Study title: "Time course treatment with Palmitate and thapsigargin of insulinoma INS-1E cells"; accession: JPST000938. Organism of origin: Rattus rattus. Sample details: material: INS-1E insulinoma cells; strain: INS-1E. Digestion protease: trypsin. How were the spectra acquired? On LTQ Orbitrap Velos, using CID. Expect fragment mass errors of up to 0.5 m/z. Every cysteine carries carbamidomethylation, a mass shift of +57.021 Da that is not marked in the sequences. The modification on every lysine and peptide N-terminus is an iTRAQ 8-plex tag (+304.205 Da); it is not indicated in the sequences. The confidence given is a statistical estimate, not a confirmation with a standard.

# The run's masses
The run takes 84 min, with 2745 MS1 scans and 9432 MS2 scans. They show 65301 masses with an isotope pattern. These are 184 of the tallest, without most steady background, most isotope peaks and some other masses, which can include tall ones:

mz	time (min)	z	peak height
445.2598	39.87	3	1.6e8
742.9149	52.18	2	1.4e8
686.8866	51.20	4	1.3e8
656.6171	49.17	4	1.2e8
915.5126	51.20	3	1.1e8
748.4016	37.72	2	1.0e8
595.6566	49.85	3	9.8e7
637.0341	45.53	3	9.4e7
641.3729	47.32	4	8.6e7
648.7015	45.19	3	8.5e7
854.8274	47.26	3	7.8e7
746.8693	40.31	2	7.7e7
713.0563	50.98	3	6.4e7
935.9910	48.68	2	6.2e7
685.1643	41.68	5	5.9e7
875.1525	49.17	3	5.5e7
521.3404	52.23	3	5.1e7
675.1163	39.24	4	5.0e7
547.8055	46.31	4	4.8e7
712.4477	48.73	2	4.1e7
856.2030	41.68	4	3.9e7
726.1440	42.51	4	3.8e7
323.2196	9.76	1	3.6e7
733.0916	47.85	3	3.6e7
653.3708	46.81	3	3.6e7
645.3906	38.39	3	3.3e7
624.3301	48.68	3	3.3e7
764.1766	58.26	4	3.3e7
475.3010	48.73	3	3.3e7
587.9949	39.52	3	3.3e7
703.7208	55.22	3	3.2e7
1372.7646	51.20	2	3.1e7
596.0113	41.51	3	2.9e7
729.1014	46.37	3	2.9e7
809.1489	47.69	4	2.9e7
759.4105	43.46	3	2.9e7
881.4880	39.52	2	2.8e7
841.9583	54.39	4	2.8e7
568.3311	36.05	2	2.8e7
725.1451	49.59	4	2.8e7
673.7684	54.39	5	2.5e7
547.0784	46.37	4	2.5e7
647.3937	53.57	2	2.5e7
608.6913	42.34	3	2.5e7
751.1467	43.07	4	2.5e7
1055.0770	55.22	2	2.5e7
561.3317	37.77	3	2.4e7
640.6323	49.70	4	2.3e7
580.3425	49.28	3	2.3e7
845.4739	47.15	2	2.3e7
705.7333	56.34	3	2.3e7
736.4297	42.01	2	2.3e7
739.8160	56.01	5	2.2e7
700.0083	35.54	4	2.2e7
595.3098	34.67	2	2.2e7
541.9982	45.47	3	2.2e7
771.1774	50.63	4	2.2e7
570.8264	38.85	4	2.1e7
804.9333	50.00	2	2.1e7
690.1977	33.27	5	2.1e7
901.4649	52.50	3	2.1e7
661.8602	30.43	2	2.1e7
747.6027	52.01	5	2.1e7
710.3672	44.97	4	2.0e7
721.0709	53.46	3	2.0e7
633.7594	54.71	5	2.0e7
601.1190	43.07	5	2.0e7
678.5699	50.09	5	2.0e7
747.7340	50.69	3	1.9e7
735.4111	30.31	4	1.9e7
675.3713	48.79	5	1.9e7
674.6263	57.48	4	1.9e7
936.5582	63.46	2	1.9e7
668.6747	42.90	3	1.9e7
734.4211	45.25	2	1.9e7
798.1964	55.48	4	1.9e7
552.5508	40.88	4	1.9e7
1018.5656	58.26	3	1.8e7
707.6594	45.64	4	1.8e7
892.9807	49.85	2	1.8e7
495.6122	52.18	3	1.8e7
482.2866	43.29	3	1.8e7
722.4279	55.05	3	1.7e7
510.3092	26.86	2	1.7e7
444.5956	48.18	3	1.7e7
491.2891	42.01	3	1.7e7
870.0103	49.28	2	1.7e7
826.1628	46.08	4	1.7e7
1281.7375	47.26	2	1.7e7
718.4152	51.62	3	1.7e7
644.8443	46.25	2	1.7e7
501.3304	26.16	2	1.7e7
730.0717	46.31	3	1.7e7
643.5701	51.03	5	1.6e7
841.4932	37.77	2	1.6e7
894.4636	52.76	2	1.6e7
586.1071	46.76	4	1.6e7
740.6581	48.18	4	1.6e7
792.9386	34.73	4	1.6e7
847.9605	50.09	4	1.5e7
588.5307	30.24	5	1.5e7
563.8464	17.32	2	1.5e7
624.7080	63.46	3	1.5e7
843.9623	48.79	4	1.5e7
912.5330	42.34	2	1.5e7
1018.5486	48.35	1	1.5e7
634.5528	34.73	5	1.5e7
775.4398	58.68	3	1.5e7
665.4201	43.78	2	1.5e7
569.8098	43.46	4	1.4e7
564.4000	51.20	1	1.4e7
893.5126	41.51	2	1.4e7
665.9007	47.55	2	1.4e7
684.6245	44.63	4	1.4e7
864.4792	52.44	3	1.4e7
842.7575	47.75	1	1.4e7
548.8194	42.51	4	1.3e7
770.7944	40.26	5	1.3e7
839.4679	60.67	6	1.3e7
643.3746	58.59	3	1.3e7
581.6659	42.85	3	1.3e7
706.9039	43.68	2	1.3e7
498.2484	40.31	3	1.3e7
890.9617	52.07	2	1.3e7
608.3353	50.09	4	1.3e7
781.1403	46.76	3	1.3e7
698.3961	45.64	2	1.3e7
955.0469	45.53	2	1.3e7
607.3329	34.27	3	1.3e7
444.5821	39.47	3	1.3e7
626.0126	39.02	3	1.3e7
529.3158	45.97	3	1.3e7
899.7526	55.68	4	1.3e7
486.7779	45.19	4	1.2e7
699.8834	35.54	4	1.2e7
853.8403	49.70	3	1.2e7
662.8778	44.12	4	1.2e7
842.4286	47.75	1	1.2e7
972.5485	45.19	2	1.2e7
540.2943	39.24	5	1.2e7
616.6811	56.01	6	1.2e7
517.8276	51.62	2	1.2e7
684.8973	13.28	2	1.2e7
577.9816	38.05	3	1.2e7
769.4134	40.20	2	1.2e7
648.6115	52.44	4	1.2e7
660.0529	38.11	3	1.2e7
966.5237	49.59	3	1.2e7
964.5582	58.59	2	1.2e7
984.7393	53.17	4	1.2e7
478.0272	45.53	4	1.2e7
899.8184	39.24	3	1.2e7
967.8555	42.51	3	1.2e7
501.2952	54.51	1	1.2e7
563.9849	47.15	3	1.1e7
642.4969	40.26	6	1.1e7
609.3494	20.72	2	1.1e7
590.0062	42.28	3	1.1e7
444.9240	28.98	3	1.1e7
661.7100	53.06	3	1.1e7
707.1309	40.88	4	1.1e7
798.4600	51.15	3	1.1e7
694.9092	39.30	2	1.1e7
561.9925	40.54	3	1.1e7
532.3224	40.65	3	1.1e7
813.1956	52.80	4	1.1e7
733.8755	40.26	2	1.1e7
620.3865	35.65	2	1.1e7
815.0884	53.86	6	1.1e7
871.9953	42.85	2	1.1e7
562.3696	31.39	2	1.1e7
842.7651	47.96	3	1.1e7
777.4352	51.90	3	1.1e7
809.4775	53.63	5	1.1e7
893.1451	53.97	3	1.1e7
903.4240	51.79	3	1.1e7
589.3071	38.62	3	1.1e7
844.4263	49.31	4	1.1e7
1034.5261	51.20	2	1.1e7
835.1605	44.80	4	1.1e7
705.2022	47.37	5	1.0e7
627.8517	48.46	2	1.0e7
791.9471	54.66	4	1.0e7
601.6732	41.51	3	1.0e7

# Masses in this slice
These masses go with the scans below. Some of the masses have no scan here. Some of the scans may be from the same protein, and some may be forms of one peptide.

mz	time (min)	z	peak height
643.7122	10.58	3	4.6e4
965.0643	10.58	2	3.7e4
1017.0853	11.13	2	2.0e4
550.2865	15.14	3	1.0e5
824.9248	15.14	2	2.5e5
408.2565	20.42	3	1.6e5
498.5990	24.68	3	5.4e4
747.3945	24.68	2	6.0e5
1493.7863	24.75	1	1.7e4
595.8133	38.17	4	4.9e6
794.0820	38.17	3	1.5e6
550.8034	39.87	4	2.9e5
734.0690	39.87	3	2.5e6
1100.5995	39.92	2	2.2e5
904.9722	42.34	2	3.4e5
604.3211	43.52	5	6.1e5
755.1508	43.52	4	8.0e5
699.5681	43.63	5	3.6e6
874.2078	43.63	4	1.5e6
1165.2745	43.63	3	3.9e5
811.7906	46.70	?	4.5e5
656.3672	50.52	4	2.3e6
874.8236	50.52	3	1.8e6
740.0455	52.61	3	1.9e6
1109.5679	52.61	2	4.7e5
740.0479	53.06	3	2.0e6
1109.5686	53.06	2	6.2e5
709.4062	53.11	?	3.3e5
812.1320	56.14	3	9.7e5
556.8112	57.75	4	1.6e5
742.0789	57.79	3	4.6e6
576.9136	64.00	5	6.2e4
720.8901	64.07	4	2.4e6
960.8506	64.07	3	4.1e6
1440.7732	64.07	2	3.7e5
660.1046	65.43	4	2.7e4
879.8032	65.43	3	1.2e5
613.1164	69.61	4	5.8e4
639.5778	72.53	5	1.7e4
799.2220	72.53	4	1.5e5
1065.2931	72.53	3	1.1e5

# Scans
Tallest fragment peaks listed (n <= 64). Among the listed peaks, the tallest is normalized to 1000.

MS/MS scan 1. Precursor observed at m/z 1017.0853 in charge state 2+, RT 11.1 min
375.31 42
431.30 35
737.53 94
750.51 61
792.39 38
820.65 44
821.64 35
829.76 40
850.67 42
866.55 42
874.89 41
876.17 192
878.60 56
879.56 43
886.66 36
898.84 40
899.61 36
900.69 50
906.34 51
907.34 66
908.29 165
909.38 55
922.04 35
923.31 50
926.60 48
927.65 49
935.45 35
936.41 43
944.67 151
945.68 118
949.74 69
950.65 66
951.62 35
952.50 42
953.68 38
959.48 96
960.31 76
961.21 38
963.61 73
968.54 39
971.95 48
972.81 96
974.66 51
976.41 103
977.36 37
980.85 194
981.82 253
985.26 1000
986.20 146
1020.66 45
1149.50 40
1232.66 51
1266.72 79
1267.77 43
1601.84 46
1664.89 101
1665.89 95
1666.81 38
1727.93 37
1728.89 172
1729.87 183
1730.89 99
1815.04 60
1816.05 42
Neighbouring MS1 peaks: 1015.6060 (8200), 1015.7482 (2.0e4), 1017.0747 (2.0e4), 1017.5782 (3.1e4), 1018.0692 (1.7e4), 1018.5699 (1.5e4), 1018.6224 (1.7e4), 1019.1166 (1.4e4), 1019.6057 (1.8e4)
Peak assignments: 737.53: b1, 750.51: y4, 866.55: b2-H2O, 878.60: y5, 949.74: y6, 985.26: a3, 1020.66: y7, 1266.72: b6-NH3, 1267.77: b6-NH3 iso1
Candidates:
1) KM[Oxidation]EAAQNQGK [0.99]

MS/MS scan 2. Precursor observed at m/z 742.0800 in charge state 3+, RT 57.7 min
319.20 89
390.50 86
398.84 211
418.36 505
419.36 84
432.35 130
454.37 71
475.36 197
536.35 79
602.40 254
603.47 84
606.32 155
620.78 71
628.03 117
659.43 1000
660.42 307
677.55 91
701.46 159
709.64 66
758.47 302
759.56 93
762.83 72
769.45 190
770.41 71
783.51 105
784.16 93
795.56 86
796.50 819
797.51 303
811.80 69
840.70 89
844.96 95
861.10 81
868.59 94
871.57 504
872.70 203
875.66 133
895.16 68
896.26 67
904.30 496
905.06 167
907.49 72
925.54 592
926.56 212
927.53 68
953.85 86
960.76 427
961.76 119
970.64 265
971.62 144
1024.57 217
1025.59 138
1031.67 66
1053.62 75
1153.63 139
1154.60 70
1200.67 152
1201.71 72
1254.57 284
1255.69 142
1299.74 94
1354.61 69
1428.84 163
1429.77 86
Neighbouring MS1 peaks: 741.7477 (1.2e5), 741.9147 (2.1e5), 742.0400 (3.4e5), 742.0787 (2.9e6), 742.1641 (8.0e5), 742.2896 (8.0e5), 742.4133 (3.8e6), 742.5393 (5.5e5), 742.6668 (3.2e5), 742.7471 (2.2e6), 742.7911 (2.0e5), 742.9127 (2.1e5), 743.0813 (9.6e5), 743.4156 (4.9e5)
Peak assignments: 319.20: y3, 398.84: y8++, 418.36: b1, 419.36: b1 iso1, 432.35: y4, 454.37: y9-H2O++, 475.36: b2, 536.35: b8++, 602.40: y6, 603.47: y6 iso1, 628.03: y12++, 659.43: y7, 660.42: y7 iso1, 677.55: y13++, 701.46: b4, 758.47: b5, 759.56: b5 iso1, 783.51: b12++, 796.50: y8, 797.51: y8 iso1, 840.70: b14++, 871.57: b6, 872.70: b6 iso1, 875.66: y17++, 895.16: y18-H2O++, 904.30: y18++, 907.49: y9-H2O, 925.54: y9, 926.56: y9 iso1, 953.85: b16++, 970.64: b7, 971.62: b7 iso1, 1024.57: y10, 1053.62: b8-H2O, 1153.63: y11, 1154.60: y11 iso1, 1200.67: b9, 1201.71: b9 iso1, 1254.57: y12, 1255.69: y12 iso1, 1299.74: b10, 1428.84: b11, 1429.77: b11 iso1
Candidates:
1) IGPEGLVTEVEHGGILGSR [0.99]

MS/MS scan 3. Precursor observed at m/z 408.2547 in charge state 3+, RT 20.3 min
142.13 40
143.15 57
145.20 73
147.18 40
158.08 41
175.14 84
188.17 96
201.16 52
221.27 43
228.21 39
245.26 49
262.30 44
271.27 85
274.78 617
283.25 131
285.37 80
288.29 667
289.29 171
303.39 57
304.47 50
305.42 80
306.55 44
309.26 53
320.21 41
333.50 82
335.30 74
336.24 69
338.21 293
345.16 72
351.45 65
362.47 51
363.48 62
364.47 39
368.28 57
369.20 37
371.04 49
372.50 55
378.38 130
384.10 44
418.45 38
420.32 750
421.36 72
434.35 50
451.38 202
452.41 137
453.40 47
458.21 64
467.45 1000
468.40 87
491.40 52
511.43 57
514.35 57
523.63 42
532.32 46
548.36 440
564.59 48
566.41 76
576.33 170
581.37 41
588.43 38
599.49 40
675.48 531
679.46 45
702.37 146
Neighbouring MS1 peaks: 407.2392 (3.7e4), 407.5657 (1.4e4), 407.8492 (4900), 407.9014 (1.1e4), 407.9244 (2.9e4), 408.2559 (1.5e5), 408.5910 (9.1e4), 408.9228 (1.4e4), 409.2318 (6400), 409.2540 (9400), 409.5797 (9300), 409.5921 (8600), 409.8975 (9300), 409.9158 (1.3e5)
Peak assignments: 175.14: y1, 271.27: y2-NH3, 274.78: y4++, 288.29: y2, 338.21: b3++, 420.32: b1, 421.36: b1 iso1, 548.36: y4 or a2, 576.33: b2, 675.48: b3
Candidates:
1) DRVIFLR [0.75]
2) something else [0.25]

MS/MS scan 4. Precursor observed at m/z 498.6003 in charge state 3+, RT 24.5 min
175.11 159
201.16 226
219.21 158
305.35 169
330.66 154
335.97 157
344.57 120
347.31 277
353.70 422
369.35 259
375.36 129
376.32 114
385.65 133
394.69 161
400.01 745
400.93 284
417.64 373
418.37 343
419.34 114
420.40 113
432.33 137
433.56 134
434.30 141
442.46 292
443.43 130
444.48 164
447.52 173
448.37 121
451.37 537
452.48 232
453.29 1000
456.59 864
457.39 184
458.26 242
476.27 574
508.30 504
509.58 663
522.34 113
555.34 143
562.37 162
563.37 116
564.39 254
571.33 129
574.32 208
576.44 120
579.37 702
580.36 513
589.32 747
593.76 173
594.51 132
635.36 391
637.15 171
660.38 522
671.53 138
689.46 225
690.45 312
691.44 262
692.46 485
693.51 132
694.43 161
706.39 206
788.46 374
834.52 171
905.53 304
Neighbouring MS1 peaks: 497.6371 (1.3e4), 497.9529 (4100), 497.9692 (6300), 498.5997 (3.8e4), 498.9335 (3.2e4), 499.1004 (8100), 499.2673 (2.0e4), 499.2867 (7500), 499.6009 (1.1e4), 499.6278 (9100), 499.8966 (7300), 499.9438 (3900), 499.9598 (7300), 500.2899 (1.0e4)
Peak assignments: 175.11: y1, 330.66: y6++, 347.31: y3, 394.69: y7++, 417.64: b5++, 453.29: b6++, 458.26: y4-H2O, 476.27: y4, 574.32: b8++, 589.32: y5, 635.36: b3, 660.38: y6 or b10++, 706.39: b4, 788.46: y7, 834.52: b5, 905.53: b6
Candidates:
1) SNEAQAIETAR [0.99]

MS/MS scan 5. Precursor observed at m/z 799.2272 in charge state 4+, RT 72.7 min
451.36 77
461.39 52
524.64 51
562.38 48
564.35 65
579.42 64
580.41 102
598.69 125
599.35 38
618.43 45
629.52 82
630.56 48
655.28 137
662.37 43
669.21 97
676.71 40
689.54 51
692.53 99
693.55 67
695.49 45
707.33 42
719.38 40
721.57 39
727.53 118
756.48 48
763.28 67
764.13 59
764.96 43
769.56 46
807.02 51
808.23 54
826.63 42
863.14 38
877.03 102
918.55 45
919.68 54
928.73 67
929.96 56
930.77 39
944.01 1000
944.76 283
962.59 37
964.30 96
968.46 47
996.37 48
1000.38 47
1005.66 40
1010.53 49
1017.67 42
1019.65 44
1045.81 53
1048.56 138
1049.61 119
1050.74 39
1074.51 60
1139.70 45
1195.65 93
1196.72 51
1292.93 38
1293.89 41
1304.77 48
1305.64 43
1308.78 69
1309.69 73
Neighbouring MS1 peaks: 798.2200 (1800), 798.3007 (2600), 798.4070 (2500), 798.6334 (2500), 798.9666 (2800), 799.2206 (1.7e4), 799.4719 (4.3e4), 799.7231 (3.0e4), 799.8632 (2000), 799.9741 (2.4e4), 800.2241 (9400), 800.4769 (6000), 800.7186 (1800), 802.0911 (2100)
Peak assignments: 451.36: y1, 598.69: b8++, 618.43: b3, 629.52: y14+++, 689.54: b4, 919.68: b6, 944.01: y14++, 1000.38: y15++, 1048.56: b7, 1195.65: b8, 1196.72: b8 iso1, 1308.78: b9
Candidates:
1) AELATEEFLPVTPILEGFVILRK [0.90]

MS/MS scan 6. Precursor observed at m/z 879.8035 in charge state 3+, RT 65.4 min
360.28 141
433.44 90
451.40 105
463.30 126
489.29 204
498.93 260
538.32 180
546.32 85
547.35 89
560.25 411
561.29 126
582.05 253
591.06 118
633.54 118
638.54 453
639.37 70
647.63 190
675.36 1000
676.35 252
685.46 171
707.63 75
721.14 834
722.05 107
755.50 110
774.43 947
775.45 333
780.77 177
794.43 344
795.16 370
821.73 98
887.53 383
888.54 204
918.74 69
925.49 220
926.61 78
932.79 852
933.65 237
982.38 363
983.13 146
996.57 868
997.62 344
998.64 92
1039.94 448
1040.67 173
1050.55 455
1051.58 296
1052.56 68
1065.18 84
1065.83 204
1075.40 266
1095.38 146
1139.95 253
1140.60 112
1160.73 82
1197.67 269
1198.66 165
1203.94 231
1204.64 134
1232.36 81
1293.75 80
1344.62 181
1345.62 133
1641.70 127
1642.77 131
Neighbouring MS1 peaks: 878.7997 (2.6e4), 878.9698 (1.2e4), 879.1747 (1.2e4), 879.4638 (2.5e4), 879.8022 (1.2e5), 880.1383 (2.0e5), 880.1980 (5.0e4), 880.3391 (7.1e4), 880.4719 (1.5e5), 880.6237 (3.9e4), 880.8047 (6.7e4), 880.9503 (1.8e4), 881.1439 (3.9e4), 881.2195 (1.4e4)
Peak assignments: 360.28: y3, 433.44: b1, 463.30: b5++, 489.29: y4, 498.93: b6++, 546.32: b2, 547.35: b7++, 560.25: y5, 561.29: y5 iso1, 591.06: b8++ or y10-NH3++, 647.63: b9++, 675.36: y6, 676.35: y6 iso1, 721.14: b10++, 774.43: y7, 775.45: y7 iso1, 794.43: b11++, 821.73: y14++, 887.53: y8, 888.54: y8 iso1, 925.49: b5, 926.61: b5 iso1, 932.79: b13++, 982.38: b14++, 996.57: b6, 997.62: b6 iso1, 1039.94: b15++, 1050.55: y9, 1051.58: y9 iso1, 1075.40: b16++, 1139.95: b17++, 1197.67: y10, 1198.66: y10 iso1, 1203.94: b18++, 1232.36: b19++, 1293.75: b9, 1344.62: y11, 1345.62: y11 iso1
Candidates:
1) QLHELAPSIFFYLVDAEQGR [0.99]

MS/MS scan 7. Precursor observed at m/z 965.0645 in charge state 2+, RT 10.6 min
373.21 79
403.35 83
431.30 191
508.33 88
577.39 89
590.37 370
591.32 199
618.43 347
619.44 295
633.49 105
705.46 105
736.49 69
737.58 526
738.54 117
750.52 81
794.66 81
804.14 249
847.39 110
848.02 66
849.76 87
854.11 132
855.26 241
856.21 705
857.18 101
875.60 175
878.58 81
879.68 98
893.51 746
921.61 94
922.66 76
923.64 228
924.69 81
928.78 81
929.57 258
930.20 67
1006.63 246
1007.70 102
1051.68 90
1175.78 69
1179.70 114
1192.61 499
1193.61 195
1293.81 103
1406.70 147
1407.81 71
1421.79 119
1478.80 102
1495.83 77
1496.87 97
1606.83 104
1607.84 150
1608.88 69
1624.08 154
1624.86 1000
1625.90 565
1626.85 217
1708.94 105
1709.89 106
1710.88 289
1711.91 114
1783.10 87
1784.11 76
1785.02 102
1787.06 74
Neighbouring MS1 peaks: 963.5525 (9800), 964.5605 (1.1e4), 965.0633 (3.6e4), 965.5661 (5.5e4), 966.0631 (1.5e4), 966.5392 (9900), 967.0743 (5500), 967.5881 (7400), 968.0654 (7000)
Peak assignments: 508.33: y2, 590.37: b6++, 618.43: y3-H2O, 737.58: b1, 738.54: b1 iso1, 750.52: y4, 794.66: b2, 878.58: y5, 923.64: b3, 924.69: b3 iso1, 1006.63: y7, 1007.70: y7 iso1, 1051.68: b5, 1175.78: y9-NH3, 1179.70: b6, 1192.61: y9, 1193.61: y9 iso1, 1293.81: b7, 1421.79: b8, 1478.80: b9
Candidates:
1) KGEGAQNQGK [0.99]

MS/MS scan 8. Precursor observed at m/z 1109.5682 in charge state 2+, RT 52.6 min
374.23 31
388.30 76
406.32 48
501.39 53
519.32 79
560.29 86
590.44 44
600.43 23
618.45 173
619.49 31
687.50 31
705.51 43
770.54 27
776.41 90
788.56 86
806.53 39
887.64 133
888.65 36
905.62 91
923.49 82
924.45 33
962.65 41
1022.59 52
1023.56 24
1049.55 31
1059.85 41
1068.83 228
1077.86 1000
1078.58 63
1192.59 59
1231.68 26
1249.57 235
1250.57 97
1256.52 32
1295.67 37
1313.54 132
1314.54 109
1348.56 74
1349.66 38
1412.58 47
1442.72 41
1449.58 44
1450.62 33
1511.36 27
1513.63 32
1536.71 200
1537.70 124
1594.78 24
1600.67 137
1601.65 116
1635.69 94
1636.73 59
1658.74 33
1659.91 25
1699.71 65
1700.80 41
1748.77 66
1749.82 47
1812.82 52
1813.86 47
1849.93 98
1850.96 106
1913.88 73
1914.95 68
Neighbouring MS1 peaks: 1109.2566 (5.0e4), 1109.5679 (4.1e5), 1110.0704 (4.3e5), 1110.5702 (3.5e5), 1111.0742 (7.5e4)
Peak assignments: 374.23: y3, 406.32: b1, 501.39: b2-H2O, 519.32: b2, 560.29: y5, 590.44: a3, 600.43: b3-H2O, 618.45: b3, 619.49: b3 iso1, 687.50: b4-H2O, 705.51: b4, 776.41: y7, 788.56: b5-H2O, 806.53: b5, 887.64: b6-H2O, 888.65: b6-H2O iso1, 905.62: b6, 923.49: y8, 924.45: y8 iso1, 962.65: b7, 1022.59: y9, 1023.56: y9 iso1, 1049.55: b8, 1256.52: y11, 1313.54: y12, 1314.54: y12 iso1, 1412.58: y13, 1442.72: b11, 1513.63: y14, 1600.67: y15, 1601.65: y15 iso1, 1658.74: b13, 1659.91: b13 iso1, 1699.71: y16, 1700.80: y16 iso1, 1812.82: y17, 1813.86: y17 iso1
Candidates:
1) TLVSTVGSM[Oxidation]VFSEGEAQR [0.99]

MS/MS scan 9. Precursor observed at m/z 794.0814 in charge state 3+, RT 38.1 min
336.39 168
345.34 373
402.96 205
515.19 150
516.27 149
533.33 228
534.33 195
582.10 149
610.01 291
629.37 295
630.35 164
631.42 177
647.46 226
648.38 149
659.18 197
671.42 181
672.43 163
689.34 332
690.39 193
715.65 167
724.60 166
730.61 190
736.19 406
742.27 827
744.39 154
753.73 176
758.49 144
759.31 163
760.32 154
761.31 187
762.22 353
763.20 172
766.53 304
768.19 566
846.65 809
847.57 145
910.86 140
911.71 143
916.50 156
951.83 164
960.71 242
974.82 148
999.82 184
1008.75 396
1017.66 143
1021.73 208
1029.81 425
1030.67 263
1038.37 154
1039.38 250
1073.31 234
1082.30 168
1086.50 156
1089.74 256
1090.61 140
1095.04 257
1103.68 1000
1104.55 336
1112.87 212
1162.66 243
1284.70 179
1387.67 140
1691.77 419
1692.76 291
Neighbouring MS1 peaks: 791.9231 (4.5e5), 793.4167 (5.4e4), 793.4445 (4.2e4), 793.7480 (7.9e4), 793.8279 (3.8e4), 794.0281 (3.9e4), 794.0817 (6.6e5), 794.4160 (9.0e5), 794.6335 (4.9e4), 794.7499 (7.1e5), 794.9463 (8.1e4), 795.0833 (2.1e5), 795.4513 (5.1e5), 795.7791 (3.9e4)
Peak assignments: 345.34: y5++, 402.96: y6++, 582.10: b7++, 610.01: y10++, 629.37: b3-H2O, 647.46: b3, 659.18: y16+++ or b9-H2O++, 671.42: y5-H2O, 689.34: y5, 690.39: y5 iso1, 724.60: b10++, 736.19: b16+++, 758.49: b4-H2O, 846.65: b12++, 910.86: b13++, 916.50: y7-NH3, 974.82: b14++, 1103.68: b16++, 1162.66: b7, 1691.77: b12, 1692.76: b12 iso1
Candidates:
1) TQLERTEATLEDEQTRR [0.99]

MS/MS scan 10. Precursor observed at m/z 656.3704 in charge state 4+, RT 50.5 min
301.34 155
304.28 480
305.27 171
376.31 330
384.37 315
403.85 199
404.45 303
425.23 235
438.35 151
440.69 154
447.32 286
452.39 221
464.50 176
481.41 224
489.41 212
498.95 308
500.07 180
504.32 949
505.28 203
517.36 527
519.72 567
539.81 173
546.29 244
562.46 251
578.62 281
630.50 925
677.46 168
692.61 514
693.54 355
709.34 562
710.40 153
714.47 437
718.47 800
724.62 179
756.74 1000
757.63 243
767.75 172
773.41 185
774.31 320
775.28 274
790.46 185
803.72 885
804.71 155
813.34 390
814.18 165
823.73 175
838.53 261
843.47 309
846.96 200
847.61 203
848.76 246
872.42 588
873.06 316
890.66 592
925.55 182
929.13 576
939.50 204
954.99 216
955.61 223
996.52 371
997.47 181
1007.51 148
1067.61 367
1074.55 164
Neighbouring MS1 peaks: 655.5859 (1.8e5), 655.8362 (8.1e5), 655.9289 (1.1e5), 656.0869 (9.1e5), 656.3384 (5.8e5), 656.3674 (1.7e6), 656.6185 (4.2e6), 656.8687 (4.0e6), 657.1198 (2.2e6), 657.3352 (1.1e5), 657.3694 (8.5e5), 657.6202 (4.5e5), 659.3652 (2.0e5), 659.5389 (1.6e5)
Peak assignments: 304.28: y2, 376.31: b1, 447.32: b2, 489.41: y5++, 504.32: b3, 505.28: b3 iso1, 517.36: y10+++, 539.81: y6++, 714.47: b5, 718.47: y9++, 803.72: y11++, 823.73: b14++, 843.47: b6, 846.96: y12++, 890.66: y13++, 954.99: y14++, 1074.55: b9
Candidates:
1) AAGPLESSGIEEVTQLKER [0.99]

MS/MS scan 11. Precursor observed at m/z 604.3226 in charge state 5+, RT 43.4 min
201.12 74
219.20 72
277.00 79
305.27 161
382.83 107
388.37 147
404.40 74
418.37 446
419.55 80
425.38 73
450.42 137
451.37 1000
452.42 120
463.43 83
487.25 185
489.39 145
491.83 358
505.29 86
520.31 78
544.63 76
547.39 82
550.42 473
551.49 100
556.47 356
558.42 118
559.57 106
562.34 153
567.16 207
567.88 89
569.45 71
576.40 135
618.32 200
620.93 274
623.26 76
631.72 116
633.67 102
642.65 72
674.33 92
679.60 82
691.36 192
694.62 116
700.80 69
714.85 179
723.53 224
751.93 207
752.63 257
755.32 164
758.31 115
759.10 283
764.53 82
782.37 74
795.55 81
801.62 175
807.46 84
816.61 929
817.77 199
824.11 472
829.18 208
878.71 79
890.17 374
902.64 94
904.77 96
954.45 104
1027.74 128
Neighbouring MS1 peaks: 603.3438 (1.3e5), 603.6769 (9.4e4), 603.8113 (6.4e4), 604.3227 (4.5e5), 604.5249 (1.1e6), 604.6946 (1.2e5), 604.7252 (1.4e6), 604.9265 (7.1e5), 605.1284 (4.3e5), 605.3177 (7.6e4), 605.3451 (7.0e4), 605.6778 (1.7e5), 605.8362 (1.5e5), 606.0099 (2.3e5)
Peak assignments: 418.37: b1, 419.55: b1 iso1, 451.37: y1, 452.42: y1 iso1, 489.39: b2, 618.32: b3, 755.32: b10++ or y7++, 758.31: y13+++, 829.18: b11++, 878.71: b12++
Candidates:
1) LAEQAERYDEM[Oxidation]VESM[Dioxidation]KK [0.90]

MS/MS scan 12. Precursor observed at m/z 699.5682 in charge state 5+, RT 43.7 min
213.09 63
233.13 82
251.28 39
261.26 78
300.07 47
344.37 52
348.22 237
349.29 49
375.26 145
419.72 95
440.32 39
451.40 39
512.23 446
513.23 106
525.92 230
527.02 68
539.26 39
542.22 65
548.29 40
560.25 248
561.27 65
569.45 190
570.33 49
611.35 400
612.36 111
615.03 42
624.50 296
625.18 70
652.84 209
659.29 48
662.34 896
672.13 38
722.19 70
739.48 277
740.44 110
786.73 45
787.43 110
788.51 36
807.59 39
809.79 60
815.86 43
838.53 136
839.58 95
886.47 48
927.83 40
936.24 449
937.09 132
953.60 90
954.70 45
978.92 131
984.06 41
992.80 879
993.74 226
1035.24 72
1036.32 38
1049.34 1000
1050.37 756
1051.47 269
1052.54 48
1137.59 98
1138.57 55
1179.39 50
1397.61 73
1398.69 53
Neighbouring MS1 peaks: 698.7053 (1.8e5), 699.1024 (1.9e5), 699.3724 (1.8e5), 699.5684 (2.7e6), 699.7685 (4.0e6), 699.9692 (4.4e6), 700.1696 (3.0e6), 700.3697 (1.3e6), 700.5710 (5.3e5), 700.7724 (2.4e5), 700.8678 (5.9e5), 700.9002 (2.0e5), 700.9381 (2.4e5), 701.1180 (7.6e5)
Peak assignments: 344.37: b3++, 375.26: y3, 419.72: y7++, 512.23: y4, 513.23: y4 iso1, 525.92: y9++, 569.45: y10++, 611.35: y5, 612.36: y5 iso1, 624.50: b13+++, 662.34: b14+++, 672.13: b9++, 739.48: y6, 740.44: y6 iso1, 838.53: y7, 936.24: b13++, 953.60: y8, 954.70: y8 iso1, 992.80: b14++, 1049.34: b15++, 1137.59: y10, 1138.57: y10 iso1, 1179.39: b17++, 1397.61: y12, 1398.69: y12 iso1
Candidates:
1) RPEIPTEQSREENLIPYSPDVQVHAER [0.99]

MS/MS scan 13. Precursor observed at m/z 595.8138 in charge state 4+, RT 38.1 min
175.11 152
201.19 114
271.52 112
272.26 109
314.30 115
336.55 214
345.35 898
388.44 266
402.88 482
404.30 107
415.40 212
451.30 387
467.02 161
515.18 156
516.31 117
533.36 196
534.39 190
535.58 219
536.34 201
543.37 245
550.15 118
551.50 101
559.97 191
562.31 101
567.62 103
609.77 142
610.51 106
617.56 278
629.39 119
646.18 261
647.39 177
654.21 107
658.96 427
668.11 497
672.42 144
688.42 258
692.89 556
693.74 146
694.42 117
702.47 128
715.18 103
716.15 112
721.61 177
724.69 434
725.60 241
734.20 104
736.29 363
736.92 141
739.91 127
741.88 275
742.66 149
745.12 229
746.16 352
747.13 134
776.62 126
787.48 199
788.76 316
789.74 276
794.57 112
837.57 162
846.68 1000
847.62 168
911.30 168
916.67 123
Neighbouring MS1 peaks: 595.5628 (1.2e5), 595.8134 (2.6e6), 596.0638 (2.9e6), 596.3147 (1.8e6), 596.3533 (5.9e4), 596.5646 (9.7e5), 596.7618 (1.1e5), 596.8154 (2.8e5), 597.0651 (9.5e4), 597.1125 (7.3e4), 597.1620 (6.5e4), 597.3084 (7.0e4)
The same neutral mass as scan 9, in a different charge state and at about the same time. Recurring here: that scan's b12++, b13++, b16+++, y5++, y6++ and y10++.
Peak assignments: 175.11: y1, 345.35: y5++, 402.88: y6++, 609.77: y10++, 617.56: b8++, 629.39: b3-H2O, 658.96: b9-H2O++ or y16+++, 668.11: b9++, 724.69: b10++ or y12++, 736.29: b16+++, 776.62: b4, 788.76: b11++, 846.68: b12++, 911.30: b13++
Candidates:
1) TQLERTEATLEDEQTRR [0.99]

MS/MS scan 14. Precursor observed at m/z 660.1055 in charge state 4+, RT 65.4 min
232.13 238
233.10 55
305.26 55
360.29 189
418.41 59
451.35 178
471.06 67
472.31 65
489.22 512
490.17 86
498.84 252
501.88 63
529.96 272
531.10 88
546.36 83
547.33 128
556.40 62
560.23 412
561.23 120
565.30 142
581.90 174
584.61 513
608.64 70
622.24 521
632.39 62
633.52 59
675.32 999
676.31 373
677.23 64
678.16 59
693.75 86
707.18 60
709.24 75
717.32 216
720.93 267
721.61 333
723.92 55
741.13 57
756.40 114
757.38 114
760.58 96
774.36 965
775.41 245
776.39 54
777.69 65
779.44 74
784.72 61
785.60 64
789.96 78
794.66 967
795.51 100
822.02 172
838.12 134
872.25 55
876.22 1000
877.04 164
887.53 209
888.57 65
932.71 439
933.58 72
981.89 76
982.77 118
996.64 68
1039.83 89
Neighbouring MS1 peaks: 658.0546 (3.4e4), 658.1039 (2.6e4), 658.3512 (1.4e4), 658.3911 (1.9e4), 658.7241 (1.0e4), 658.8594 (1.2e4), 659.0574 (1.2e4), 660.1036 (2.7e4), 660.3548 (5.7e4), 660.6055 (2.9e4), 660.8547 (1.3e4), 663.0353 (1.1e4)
The same neutral mass as scan 6, in a different charge state and at about the same time. Shared peaks include scan 6's b13++, b15++, y3, y4, y5, y6, y7 and y8.
Peak assignments: 232.13: y2, 360.29: y3, 489.22: y4, 490.17: y4 iso1, 498.84: b6++, 546.36: b2, 547.33: b7++, 560.23: y5, 561.23: y5 iso1, 675.32: y6, 676.31: y6 iso1, 720.93: b10++, 756.40: y7-H2O, 774.36: y7, 775.41: y7 iso1, 794.66: b11++, 876.22: b12++, 887.53: y8, 888.57: y8 iso1, 932.71: b13++, 996.64: b6, 1039.83: b15++
Candidates:
1) QLHELAPSIFFYLVDAEQGR [0.99]

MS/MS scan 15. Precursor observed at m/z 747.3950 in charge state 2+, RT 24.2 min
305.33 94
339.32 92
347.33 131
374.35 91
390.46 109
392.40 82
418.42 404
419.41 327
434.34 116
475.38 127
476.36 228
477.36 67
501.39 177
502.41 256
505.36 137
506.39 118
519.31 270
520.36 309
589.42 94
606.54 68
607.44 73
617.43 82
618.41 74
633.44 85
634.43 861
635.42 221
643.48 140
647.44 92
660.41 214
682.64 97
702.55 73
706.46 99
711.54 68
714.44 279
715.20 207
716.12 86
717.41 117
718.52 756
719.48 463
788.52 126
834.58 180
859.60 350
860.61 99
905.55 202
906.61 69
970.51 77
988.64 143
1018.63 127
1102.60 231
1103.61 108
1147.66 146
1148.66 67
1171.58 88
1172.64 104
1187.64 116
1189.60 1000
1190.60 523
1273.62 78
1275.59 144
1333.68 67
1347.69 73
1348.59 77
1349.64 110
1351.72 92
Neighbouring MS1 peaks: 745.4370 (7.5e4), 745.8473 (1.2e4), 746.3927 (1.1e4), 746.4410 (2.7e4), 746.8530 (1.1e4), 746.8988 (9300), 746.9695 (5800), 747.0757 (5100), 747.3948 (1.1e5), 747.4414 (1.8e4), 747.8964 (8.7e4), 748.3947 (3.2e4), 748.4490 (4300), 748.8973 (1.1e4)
The same neutral mass as scan 4, at another charge and at about the same time. Recurring here: scan 4's b3, b4, b5, b6, y3, y4, y5 and y7.
Peak assignments: 347.33: y3, 392.40: b1, 476.36: y4, 477.36: y4 iso1, 506.39: b2, 589.42: y5, 607.44: a3, 617.43: b3-H2O, 635.42: b3, 660.41: y6, 706.46: b4, 788.52: y7, 834.58: b5, 859.60: y8, 860.61: y8 iso1, 905.55: b6, 906.61: b6 iso1, 970.51: y9-H2O, 988.64: y9, 1018.63: b7, 1102.60: y10, 1103.61: y10 iso1, 1147.66: b8, 1148.66: b8 iso1
Candidates:
1) SNEAQAIETAR [0.99]

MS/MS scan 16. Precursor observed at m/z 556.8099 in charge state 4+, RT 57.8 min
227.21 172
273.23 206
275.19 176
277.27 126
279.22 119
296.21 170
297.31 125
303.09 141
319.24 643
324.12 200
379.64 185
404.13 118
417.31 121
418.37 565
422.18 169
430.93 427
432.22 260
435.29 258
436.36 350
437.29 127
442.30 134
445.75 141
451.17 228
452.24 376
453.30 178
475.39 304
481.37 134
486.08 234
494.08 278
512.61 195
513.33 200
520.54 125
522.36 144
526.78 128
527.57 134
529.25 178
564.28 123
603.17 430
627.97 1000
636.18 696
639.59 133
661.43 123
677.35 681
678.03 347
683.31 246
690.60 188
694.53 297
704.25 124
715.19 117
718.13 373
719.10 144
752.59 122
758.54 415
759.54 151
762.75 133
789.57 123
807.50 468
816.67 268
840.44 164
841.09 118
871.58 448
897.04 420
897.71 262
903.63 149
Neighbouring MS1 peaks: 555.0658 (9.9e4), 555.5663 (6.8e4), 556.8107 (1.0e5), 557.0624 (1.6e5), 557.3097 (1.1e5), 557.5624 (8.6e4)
Same neutral mass as scan 2, at another charge and at about the same time. Shared peaks include scan 2's b2, b5, b6, b14++, y3, y4, y12++ and y13++.
Peak assignments: 319.24: y3, 418.37: b1, 432.22: y4, 452.24: y13+++, 475.39: b2, 603.17: y18+++, 627.97: y12++, 677.35: y13++, 715.19: b11++, 758.54: b5, 759.54: b5 iso1, 762.75: y15++, 840.44: b14++, 871.58: b6, 897.04: b15++
Candidates:
1) IGPEGLVTEVEHGGILGSR [0.99]

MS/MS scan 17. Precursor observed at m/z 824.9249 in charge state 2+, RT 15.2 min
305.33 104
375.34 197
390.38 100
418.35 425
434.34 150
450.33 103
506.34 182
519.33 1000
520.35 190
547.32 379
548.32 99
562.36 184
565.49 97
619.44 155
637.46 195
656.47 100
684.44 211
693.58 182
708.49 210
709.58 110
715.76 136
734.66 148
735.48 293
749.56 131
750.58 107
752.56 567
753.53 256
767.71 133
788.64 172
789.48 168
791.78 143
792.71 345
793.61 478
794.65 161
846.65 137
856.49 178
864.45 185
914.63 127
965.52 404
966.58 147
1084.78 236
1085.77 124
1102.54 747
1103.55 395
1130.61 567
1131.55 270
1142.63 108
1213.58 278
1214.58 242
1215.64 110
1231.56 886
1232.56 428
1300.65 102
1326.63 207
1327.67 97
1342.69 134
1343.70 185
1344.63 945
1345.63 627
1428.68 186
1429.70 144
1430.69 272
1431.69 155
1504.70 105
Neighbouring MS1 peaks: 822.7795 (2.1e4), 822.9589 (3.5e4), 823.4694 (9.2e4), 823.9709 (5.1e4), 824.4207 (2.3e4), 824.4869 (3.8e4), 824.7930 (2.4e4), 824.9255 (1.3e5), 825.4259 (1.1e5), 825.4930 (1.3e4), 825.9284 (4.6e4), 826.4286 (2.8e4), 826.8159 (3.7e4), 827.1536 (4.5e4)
Peak assignments: 390.38: a1, 418.35: b1, 519.33: y5, 520.35: y5 iso1, 547.32: b2, 548.32: b2 iso1, 656.47: a3, 684.44: b3, 735.48: y7, 864.45: y8, 914.63: b5, 965.52: y9, 966.58: y9 iso1, 1102.54: y10, 1103.55: y10 iso1, 1130.61: b7, 1131.55: b7 iso1, 1213.58: y11-H2O, 1231.56: y11, 1232.56: y11 iso1, 1300.65: b9
Candidates:
1) IEHTETDAVSSR [0.99]

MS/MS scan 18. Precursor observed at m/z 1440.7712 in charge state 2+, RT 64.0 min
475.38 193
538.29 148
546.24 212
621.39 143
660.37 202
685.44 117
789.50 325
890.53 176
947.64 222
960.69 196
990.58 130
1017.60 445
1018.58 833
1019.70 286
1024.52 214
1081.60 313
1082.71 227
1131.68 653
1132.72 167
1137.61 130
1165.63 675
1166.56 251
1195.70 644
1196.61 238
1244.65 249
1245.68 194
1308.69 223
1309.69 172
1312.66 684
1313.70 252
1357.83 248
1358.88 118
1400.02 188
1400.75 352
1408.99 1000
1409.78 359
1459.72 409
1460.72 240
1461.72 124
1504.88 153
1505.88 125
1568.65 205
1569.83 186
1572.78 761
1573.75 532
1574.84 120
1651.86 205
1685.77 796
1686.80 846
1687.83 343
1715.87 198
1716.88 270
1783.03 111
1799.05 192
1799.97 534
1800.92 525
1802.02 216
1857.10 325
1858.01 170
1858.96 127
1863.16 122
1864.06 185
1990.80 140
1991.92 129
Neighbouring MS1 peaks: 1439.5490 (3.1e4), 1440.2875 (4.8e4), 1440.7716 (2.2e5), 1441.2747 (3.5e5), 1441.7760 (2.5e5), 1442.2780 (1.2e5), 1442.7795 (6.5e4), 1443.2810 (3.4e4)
Peak assignments: 475.38: b2, 538.29: y2, 546.24: b3, 660.37: b4, 685.44: y3, 789.50: b5, 890.53: b6, 947.64: b7, 990.58: a8, 1018.58: b8, 1019.70: b8 iso1, 1024.52: y6, 1081.60: y7, 1082.71: y7 iso1, 1137.61: a9, 1165.63: b9, 1166.56: b9 iso1, 1195.70: y8, 1196.61: y8 iso1, 1308.69: y9, 1309.69: y9 iso1, 1312.66: b10, 1313.70: b10 iso1, 1459.72: b11, 1460.72: b11 iso1, 1572.78: b12, 1573.75: b12 iso1, 1715.87: y12, 1783.03: b14-NH3, 1799.97: b14, 1800.92: b14 iso1, 1857.10: b15, 1858.01: b15 iso1, 1863.16: y13
Candidates:
1) AVANETGAFFFLINGPEIM[Oxidation]SK [0.99]

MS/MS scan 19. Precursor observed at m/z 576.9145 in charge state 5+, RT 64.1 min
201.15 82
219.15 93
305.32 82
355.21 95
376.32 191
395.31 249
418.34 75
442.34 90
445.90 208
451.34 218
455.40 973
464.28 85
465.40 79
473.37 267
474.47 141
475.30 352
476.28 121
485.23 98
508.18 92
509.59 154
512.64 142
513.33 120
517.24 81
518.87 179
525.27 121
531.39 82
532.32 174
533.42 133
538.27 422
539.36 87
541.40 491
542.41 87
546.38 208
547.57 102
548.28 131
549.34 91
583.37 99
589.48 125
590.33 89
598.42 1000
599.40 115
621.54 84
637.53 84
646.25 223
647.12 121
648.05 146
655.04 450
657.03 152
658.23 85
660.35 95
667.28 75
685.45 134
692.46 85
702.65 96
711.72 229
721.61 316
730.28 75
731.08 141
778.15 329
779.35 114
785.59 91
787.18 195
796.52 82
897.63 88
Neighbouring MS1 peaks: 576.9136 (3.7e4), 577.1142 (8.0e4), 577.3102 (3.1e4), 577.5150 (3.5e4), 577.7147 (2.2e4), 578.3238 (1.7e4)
The same neutral mass as scan 18, in a different charge state and at about the same time. The peaks in common include scan 18's b2, b3, b4, y2 and y3.
Peak assignments: 376.32: b1, 451.34: y1, 475.30: b2, 476.28: b2 iso1, 538.27: y2, 539.36: y2 iso1, 541.40: y7++, 546.38: b3, 547.57: b3 iso1, 598.42: y8++, 648.05: b10-H2O++, 655.04: y9++, 657.03: b10++, 660.35: b4, 667.28: y3-H2O, 685.45: y3, 711.72: y10++, 721.61: b11-H2O++, 730.28: b11++, 778.15: b12-H2O++, 787.18: b12++
Candidates:
1) AVANETGAFFFLINGPEIM[Oxidation]SK [0.99]

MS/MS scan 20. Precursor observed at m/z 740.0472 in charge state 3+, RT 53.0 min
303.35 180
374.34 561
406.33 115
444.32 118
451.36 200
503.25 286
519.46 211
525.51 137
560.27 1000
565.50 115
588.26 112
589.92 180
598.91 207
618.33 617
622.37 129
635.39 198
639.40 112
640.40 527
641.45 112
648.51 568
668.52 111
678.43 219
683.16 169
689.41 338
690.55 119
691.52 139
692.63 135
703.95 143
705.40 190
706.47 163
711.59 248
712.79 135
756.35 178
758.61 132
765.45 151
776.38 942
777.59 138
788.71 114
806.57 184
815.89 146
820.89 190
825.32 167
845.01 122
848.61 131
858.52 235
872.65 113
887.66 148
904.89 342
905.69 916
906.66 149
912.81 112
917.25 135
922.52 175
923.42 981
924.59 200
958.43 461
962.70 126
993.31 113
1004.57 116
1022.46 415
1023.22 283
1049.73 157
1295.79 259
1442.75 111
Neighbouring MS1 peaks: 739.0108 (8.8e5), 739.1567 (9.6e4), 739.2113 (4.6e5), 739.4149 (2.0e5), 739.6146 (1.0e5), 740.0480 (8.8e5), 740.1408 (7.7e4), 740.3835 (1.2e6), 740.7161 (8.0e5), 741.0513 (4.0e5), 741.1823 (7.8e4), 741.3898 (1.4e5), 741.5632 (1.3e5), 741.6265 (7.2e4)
Same neutral mass as scan 8, at another charge and at about the same time. Shared peaks include scan 8's b6, b7, b8, b11, y3, y5, y7 and y8.
Peak assignments: 303.35: y2, 374.34: y3, 406.33: b1, 503.25: y4, 519.46: b2, 560.27: y5, 589.92: b9-H2O++, 598.91: b9++, 618.33: b3, 639.40: b10-H2O++, 648.51: b10++, 689.41: y6, 690.55: y6 iso1, 705.40: b4, 765.45: b12++, 776.38: y7, 806.57: b5, 858.52: b14++, 887.66: b6-H2O, 905.69: b6, 906.66: b6 iso1, 923.42: y8, 924.59: y8 iso1, 958.43: b16++, 962.70: b7, 1022.46: y9 or b17++, 1049.73: b8, 1295.79: b10, 1442.75: b11
Candidates:
1) TLVSTVGSM[Oxidation]VFSEGEAQR [0.99]

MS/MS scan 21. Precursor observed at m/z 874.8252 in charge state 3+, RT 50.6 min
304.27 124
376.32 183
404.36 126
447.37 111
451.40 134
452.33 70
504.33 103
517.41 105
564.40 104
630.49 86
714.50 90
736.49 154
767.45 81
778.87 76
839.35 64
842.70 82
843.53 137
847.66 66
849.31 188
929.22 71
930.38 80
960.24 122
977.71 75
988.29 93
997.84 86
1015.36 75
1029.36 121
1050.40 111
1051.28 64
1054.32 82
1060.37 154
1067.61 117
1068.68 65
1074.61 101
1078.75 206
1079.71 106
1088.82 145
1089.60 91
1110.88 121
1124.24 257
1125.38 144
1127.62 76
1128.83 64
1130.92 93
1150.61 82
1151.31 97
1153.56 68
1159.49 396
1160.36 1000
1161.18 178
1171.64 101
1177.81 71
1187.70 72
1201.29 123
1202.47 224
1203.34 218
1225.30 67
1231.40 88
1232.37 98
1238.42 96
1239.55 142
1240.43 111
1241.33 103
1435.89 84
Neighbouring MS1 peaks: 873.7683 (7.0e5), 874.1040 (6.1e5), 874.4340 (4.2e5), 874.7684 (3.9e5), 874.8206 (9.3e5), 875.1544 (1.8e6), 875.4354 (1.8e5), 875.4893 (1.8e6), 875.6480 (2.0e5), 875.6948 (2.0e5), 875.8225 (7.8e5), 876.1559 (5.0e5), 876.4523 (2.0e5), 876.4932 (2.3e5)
Same neutral mass as scan 10, in a different charge state and at about the same time. Shared peaks include that scan's b1, b2, b3, b5, b6, b9 and y2.
Peak assignments: 304.27: y2, 376.32: b1, 447.37: b2, 504.33: b3, 714.50: b5, 736.49: y3, 843.53: b6, 977.71: y5, 1060.37: y16++, 1074.61: b9, 1078.75: y6, 1079.71: y6 iso1, 1088.82: y17++, 1124.24: y18++, 1151.31: b17-H2O++, 1160.36: b17++, 1177.81: y7, 1187.70: b10, 1435.89: y9
Candidates:
1) AAGPLESSGIEEVTQLKER [0.99]

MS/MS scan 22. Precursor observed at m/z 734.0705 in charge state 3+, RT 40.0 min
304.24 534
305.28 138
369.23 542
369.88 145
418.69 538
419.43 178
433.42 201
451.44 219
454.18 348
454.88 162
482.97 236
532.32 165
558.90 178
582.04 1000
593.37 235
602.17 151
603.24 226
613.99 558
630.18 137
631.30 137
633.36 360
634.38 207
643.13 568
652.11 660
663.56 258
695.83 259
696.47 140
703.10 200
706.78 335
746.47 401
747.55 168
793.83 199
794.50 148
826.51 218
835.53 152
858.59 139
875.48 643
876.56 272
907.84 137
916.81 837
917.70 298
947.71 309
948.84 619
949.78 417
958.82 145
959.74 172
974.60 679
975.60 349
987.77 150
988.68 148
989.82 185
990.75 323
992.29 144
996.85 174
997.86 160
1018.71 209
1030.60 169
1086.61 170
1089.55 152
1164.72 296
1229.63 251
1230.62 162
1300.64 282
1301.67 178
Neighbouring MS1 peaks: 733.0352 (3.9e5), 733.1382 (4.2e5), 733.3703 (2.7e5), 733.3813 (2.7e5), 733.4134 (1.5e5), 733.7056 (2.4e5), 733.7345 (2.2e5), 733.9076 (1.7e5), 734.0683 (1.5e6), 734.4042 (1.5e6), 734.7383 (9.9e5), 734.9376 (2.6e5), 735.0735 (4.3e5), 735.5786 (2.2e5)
Peak assignments: 304.24: y2, 369.23: b1++, 482.97: b4++, 532.32: y4, 613.99: b6++, 633.36: y5, 663.56: b7++, 746.47: y6, 747.55: y6 iso1, 875.48: y7, 876.56: y7 iso1, 947.71: b4-NH3, 948.84: b12++, 974.60: y8, 975.60: y8 iso1, 1089.55: y9
Candidates:
1) KVAGM[Oxidation]DVELTVEER [0.99]

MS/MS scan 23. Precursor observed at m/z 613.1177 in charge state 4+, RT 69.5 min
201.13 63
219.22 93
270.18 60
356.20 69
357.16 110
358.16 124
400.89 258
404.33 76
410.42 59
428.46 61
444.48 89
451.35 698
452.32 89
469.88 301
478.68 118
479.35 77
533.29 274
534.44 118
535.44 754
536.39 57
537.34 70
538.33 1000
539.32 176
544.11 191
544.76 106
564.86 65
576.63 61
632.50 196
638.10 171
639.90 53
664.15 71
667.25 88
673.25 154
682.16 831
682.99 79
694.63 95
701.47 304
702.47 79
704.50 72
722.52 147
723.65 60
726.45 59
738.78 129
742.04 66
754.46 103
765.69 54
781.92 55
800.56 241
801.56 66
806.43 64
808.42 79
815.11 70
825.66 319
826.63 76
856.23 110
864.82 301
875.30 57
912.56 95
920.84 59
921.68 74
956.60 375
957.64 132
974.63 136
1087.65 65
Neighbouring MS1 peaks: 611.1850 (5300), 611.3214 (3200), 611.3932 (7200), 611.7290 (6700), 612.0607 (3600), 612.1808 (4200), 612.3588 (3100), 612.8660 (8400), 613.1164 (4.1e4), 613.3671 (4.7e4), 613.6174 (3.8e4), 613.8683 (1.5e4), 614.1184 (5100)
Peak assignments: 400.89: b5++, 404.33: b1, 444.48: b6++, 451.35: y1, 452.32: y1 iso1, 533.29: b2, 534.44: b2 iso1, 538.33: y2, 539.32: y2 iso1, 632.50: y9++, 682.16: y10++, 694.63: b11++, 701.47: b4, 702.47: b4 iso1, 704.50: y4-H2O, 722.52: y4, 723.65: y4 iso1, 738.78: y11++, 742.04: b12-H2O++, 781.92: y12++, 800.56: b5, 801.56: b5 iso1, 815.11: b13++, 825.66: y13++, 864.82: b14++, 875.30: y14++, 956.60: b16++ or b7-H2O, 974.63: b7, 1087.65: b8
Candidates:
1) VEPAVSSIVNSIQVLASK [0.99]

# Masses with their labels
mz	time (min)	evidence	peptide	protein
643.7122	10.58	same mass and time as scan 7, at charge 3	KGEGAQNQGK	Rrbp1
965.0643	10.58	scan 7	KGEGAQNQGK	Rrbp1
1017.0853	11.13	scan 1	KM[Oxidation]EAAQNQGK	Rrbp1
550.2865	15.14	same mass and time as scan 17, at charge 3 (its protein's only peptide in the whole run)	IEHTETDAVSSR	Tmem63b (rests on one peptide)
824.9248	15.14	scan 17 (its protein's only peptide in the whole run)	IEHTETDAVSSR	Tmem63b (rests on one peptide)
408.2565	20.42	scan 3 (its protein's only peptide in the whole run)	DRVIFLR (uncertain)	RCG47468, isoform CRA_b (A6HZE2), if the peptide is right (rests on one peptide)
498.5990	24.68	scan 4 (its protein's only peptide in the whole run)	SNEAQAIETAR	Ube2n (rests on one peptide)
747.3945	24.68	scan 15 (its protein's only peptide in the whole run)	SNEAQAIETAR	Ube2n (rests on one peptide)
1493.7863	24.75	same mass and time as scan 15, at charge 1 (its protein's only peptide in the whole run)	SNEAQAIETAR	Ube2n (rests on one peptide)
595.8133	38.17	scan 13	TQLERTEATLEDEQTRR	Rrbp1
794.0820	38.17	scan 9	TQLERTEATLEDEQTRR	Rrbp1
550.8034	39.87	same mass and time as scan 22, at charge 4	KVAGM[Oxidation]DVELTVEER	Ywhae
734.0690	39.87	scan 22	KVAGM[Oxidation]DVELTVEER	Ywhae
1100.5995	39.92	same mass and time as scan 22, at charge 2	KVAGM[Oxidation]DVELTVEER	Ywhae
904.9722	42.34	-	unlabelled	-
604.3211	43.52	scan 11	LAEQAERYDEM[Oxidation]VESM[Dioxidation]KK	Ywhae
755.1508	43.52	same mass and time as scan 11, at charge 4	LAEQAERYDEM[Oxidation]VESM[Dioxidation]KK	Ywhae
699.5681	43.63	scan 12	RPEIPTEQSREENLIPYSPDVQVHAER	Emc1
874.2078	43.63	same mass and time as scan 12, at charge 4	RPEIPTEQSREENLIPYSPDVQVHAER	Emc1
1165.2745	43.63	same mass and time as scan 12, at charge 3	RPEIPTEQSREENLIPYSPDVQVHAER	Emc1
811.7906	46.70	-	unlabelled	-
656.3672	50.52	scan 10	AAGPLESSGIEEVTQLKER	Rrbp1
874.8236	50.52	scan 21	AAGPLESSGIEEVTQLKER	Rrbp1
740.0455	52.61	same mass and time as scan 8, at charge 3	TLVSTVGSM[Oxidation]VFSEGEAQR	Rrbp1
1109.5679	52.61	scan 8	TLVSTVGSM[Oxidation]VFSEGEAQR	Rrbp1
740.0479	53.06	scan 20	TLVSTVGSM[Oxidation]VFSEGEAQR	Rrbp1
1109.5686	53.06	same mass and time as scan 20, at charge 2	TLVSTVGSM[Oxidation]VFSEGEAQR	Rrbp1
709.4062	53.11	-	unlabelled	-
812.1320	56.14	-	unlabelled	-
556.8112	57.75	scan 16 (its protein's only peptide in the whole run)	IGPEGLVTEVEHGGILGSR	Pklr (rests on one peptide)
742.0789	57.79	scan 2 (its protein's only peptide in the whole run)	IGPEGLVTEVEHGGILGSR	Pklr (rests on one peptide)
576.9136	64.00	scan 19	AVANETGAFFFLINGPEIM[Oxidation]SK	Vcp
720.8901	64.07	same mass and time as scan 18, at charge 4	AVANETGAFFFLINGPEIM[Oxidation]SK	Vcp
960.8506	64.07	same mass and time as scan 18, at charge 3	AVANETGAFFFLINGPEIM[Oxidation]SK	Vcp
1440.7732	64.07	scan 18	AVANETGAFFFLINGPEIM[Oxidation]SK	Vcp
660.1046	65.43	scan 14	QLHELAPSIFFYLVDAEQGR	Emc1
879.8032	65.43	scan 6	QLHELAPSIFFYLVDAEQGR	Emc1
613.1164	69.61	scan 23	VEPAVSSIVNSIQVLASK	Rrbp1
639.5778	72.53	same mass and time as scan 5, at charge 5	AELATEEFLPVTPILEGFVILRK	Psmd2
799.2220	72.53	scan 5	AELATEEFLPVTPILEGFVILRK	Psmd2
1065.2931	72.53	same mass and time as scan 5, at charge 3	AELATEEFLPVTPILEGFVILRK	Psmd2

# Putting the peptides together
- Scans 1, 7, 8, 9, 10, 13, 20, 21 and 23: 6 peptides of Ribosome-binding protein 1 (Rrbp1, F1M853, Rattus norvegicus). These scans cover residues 149-166, 270-279, 541-550, 702-719, 1335-1351 and 1377-1395 of its 1453 residues.
- Scans 6, 12 and 14: 2 peptides of ER membrane protein complex subunit 1 (Emc1, A0A8I5ZYA8, Rattus norvegicus). These scans cover residues 664-683 and 885-911 of its 996 residues.
- Scans 11 and 22: 2 peptides of 14-3-3 protein epsilon (Ywhae, P62260, Rattus norvegicus). These scans cover residues 13-42 of its 255 residues.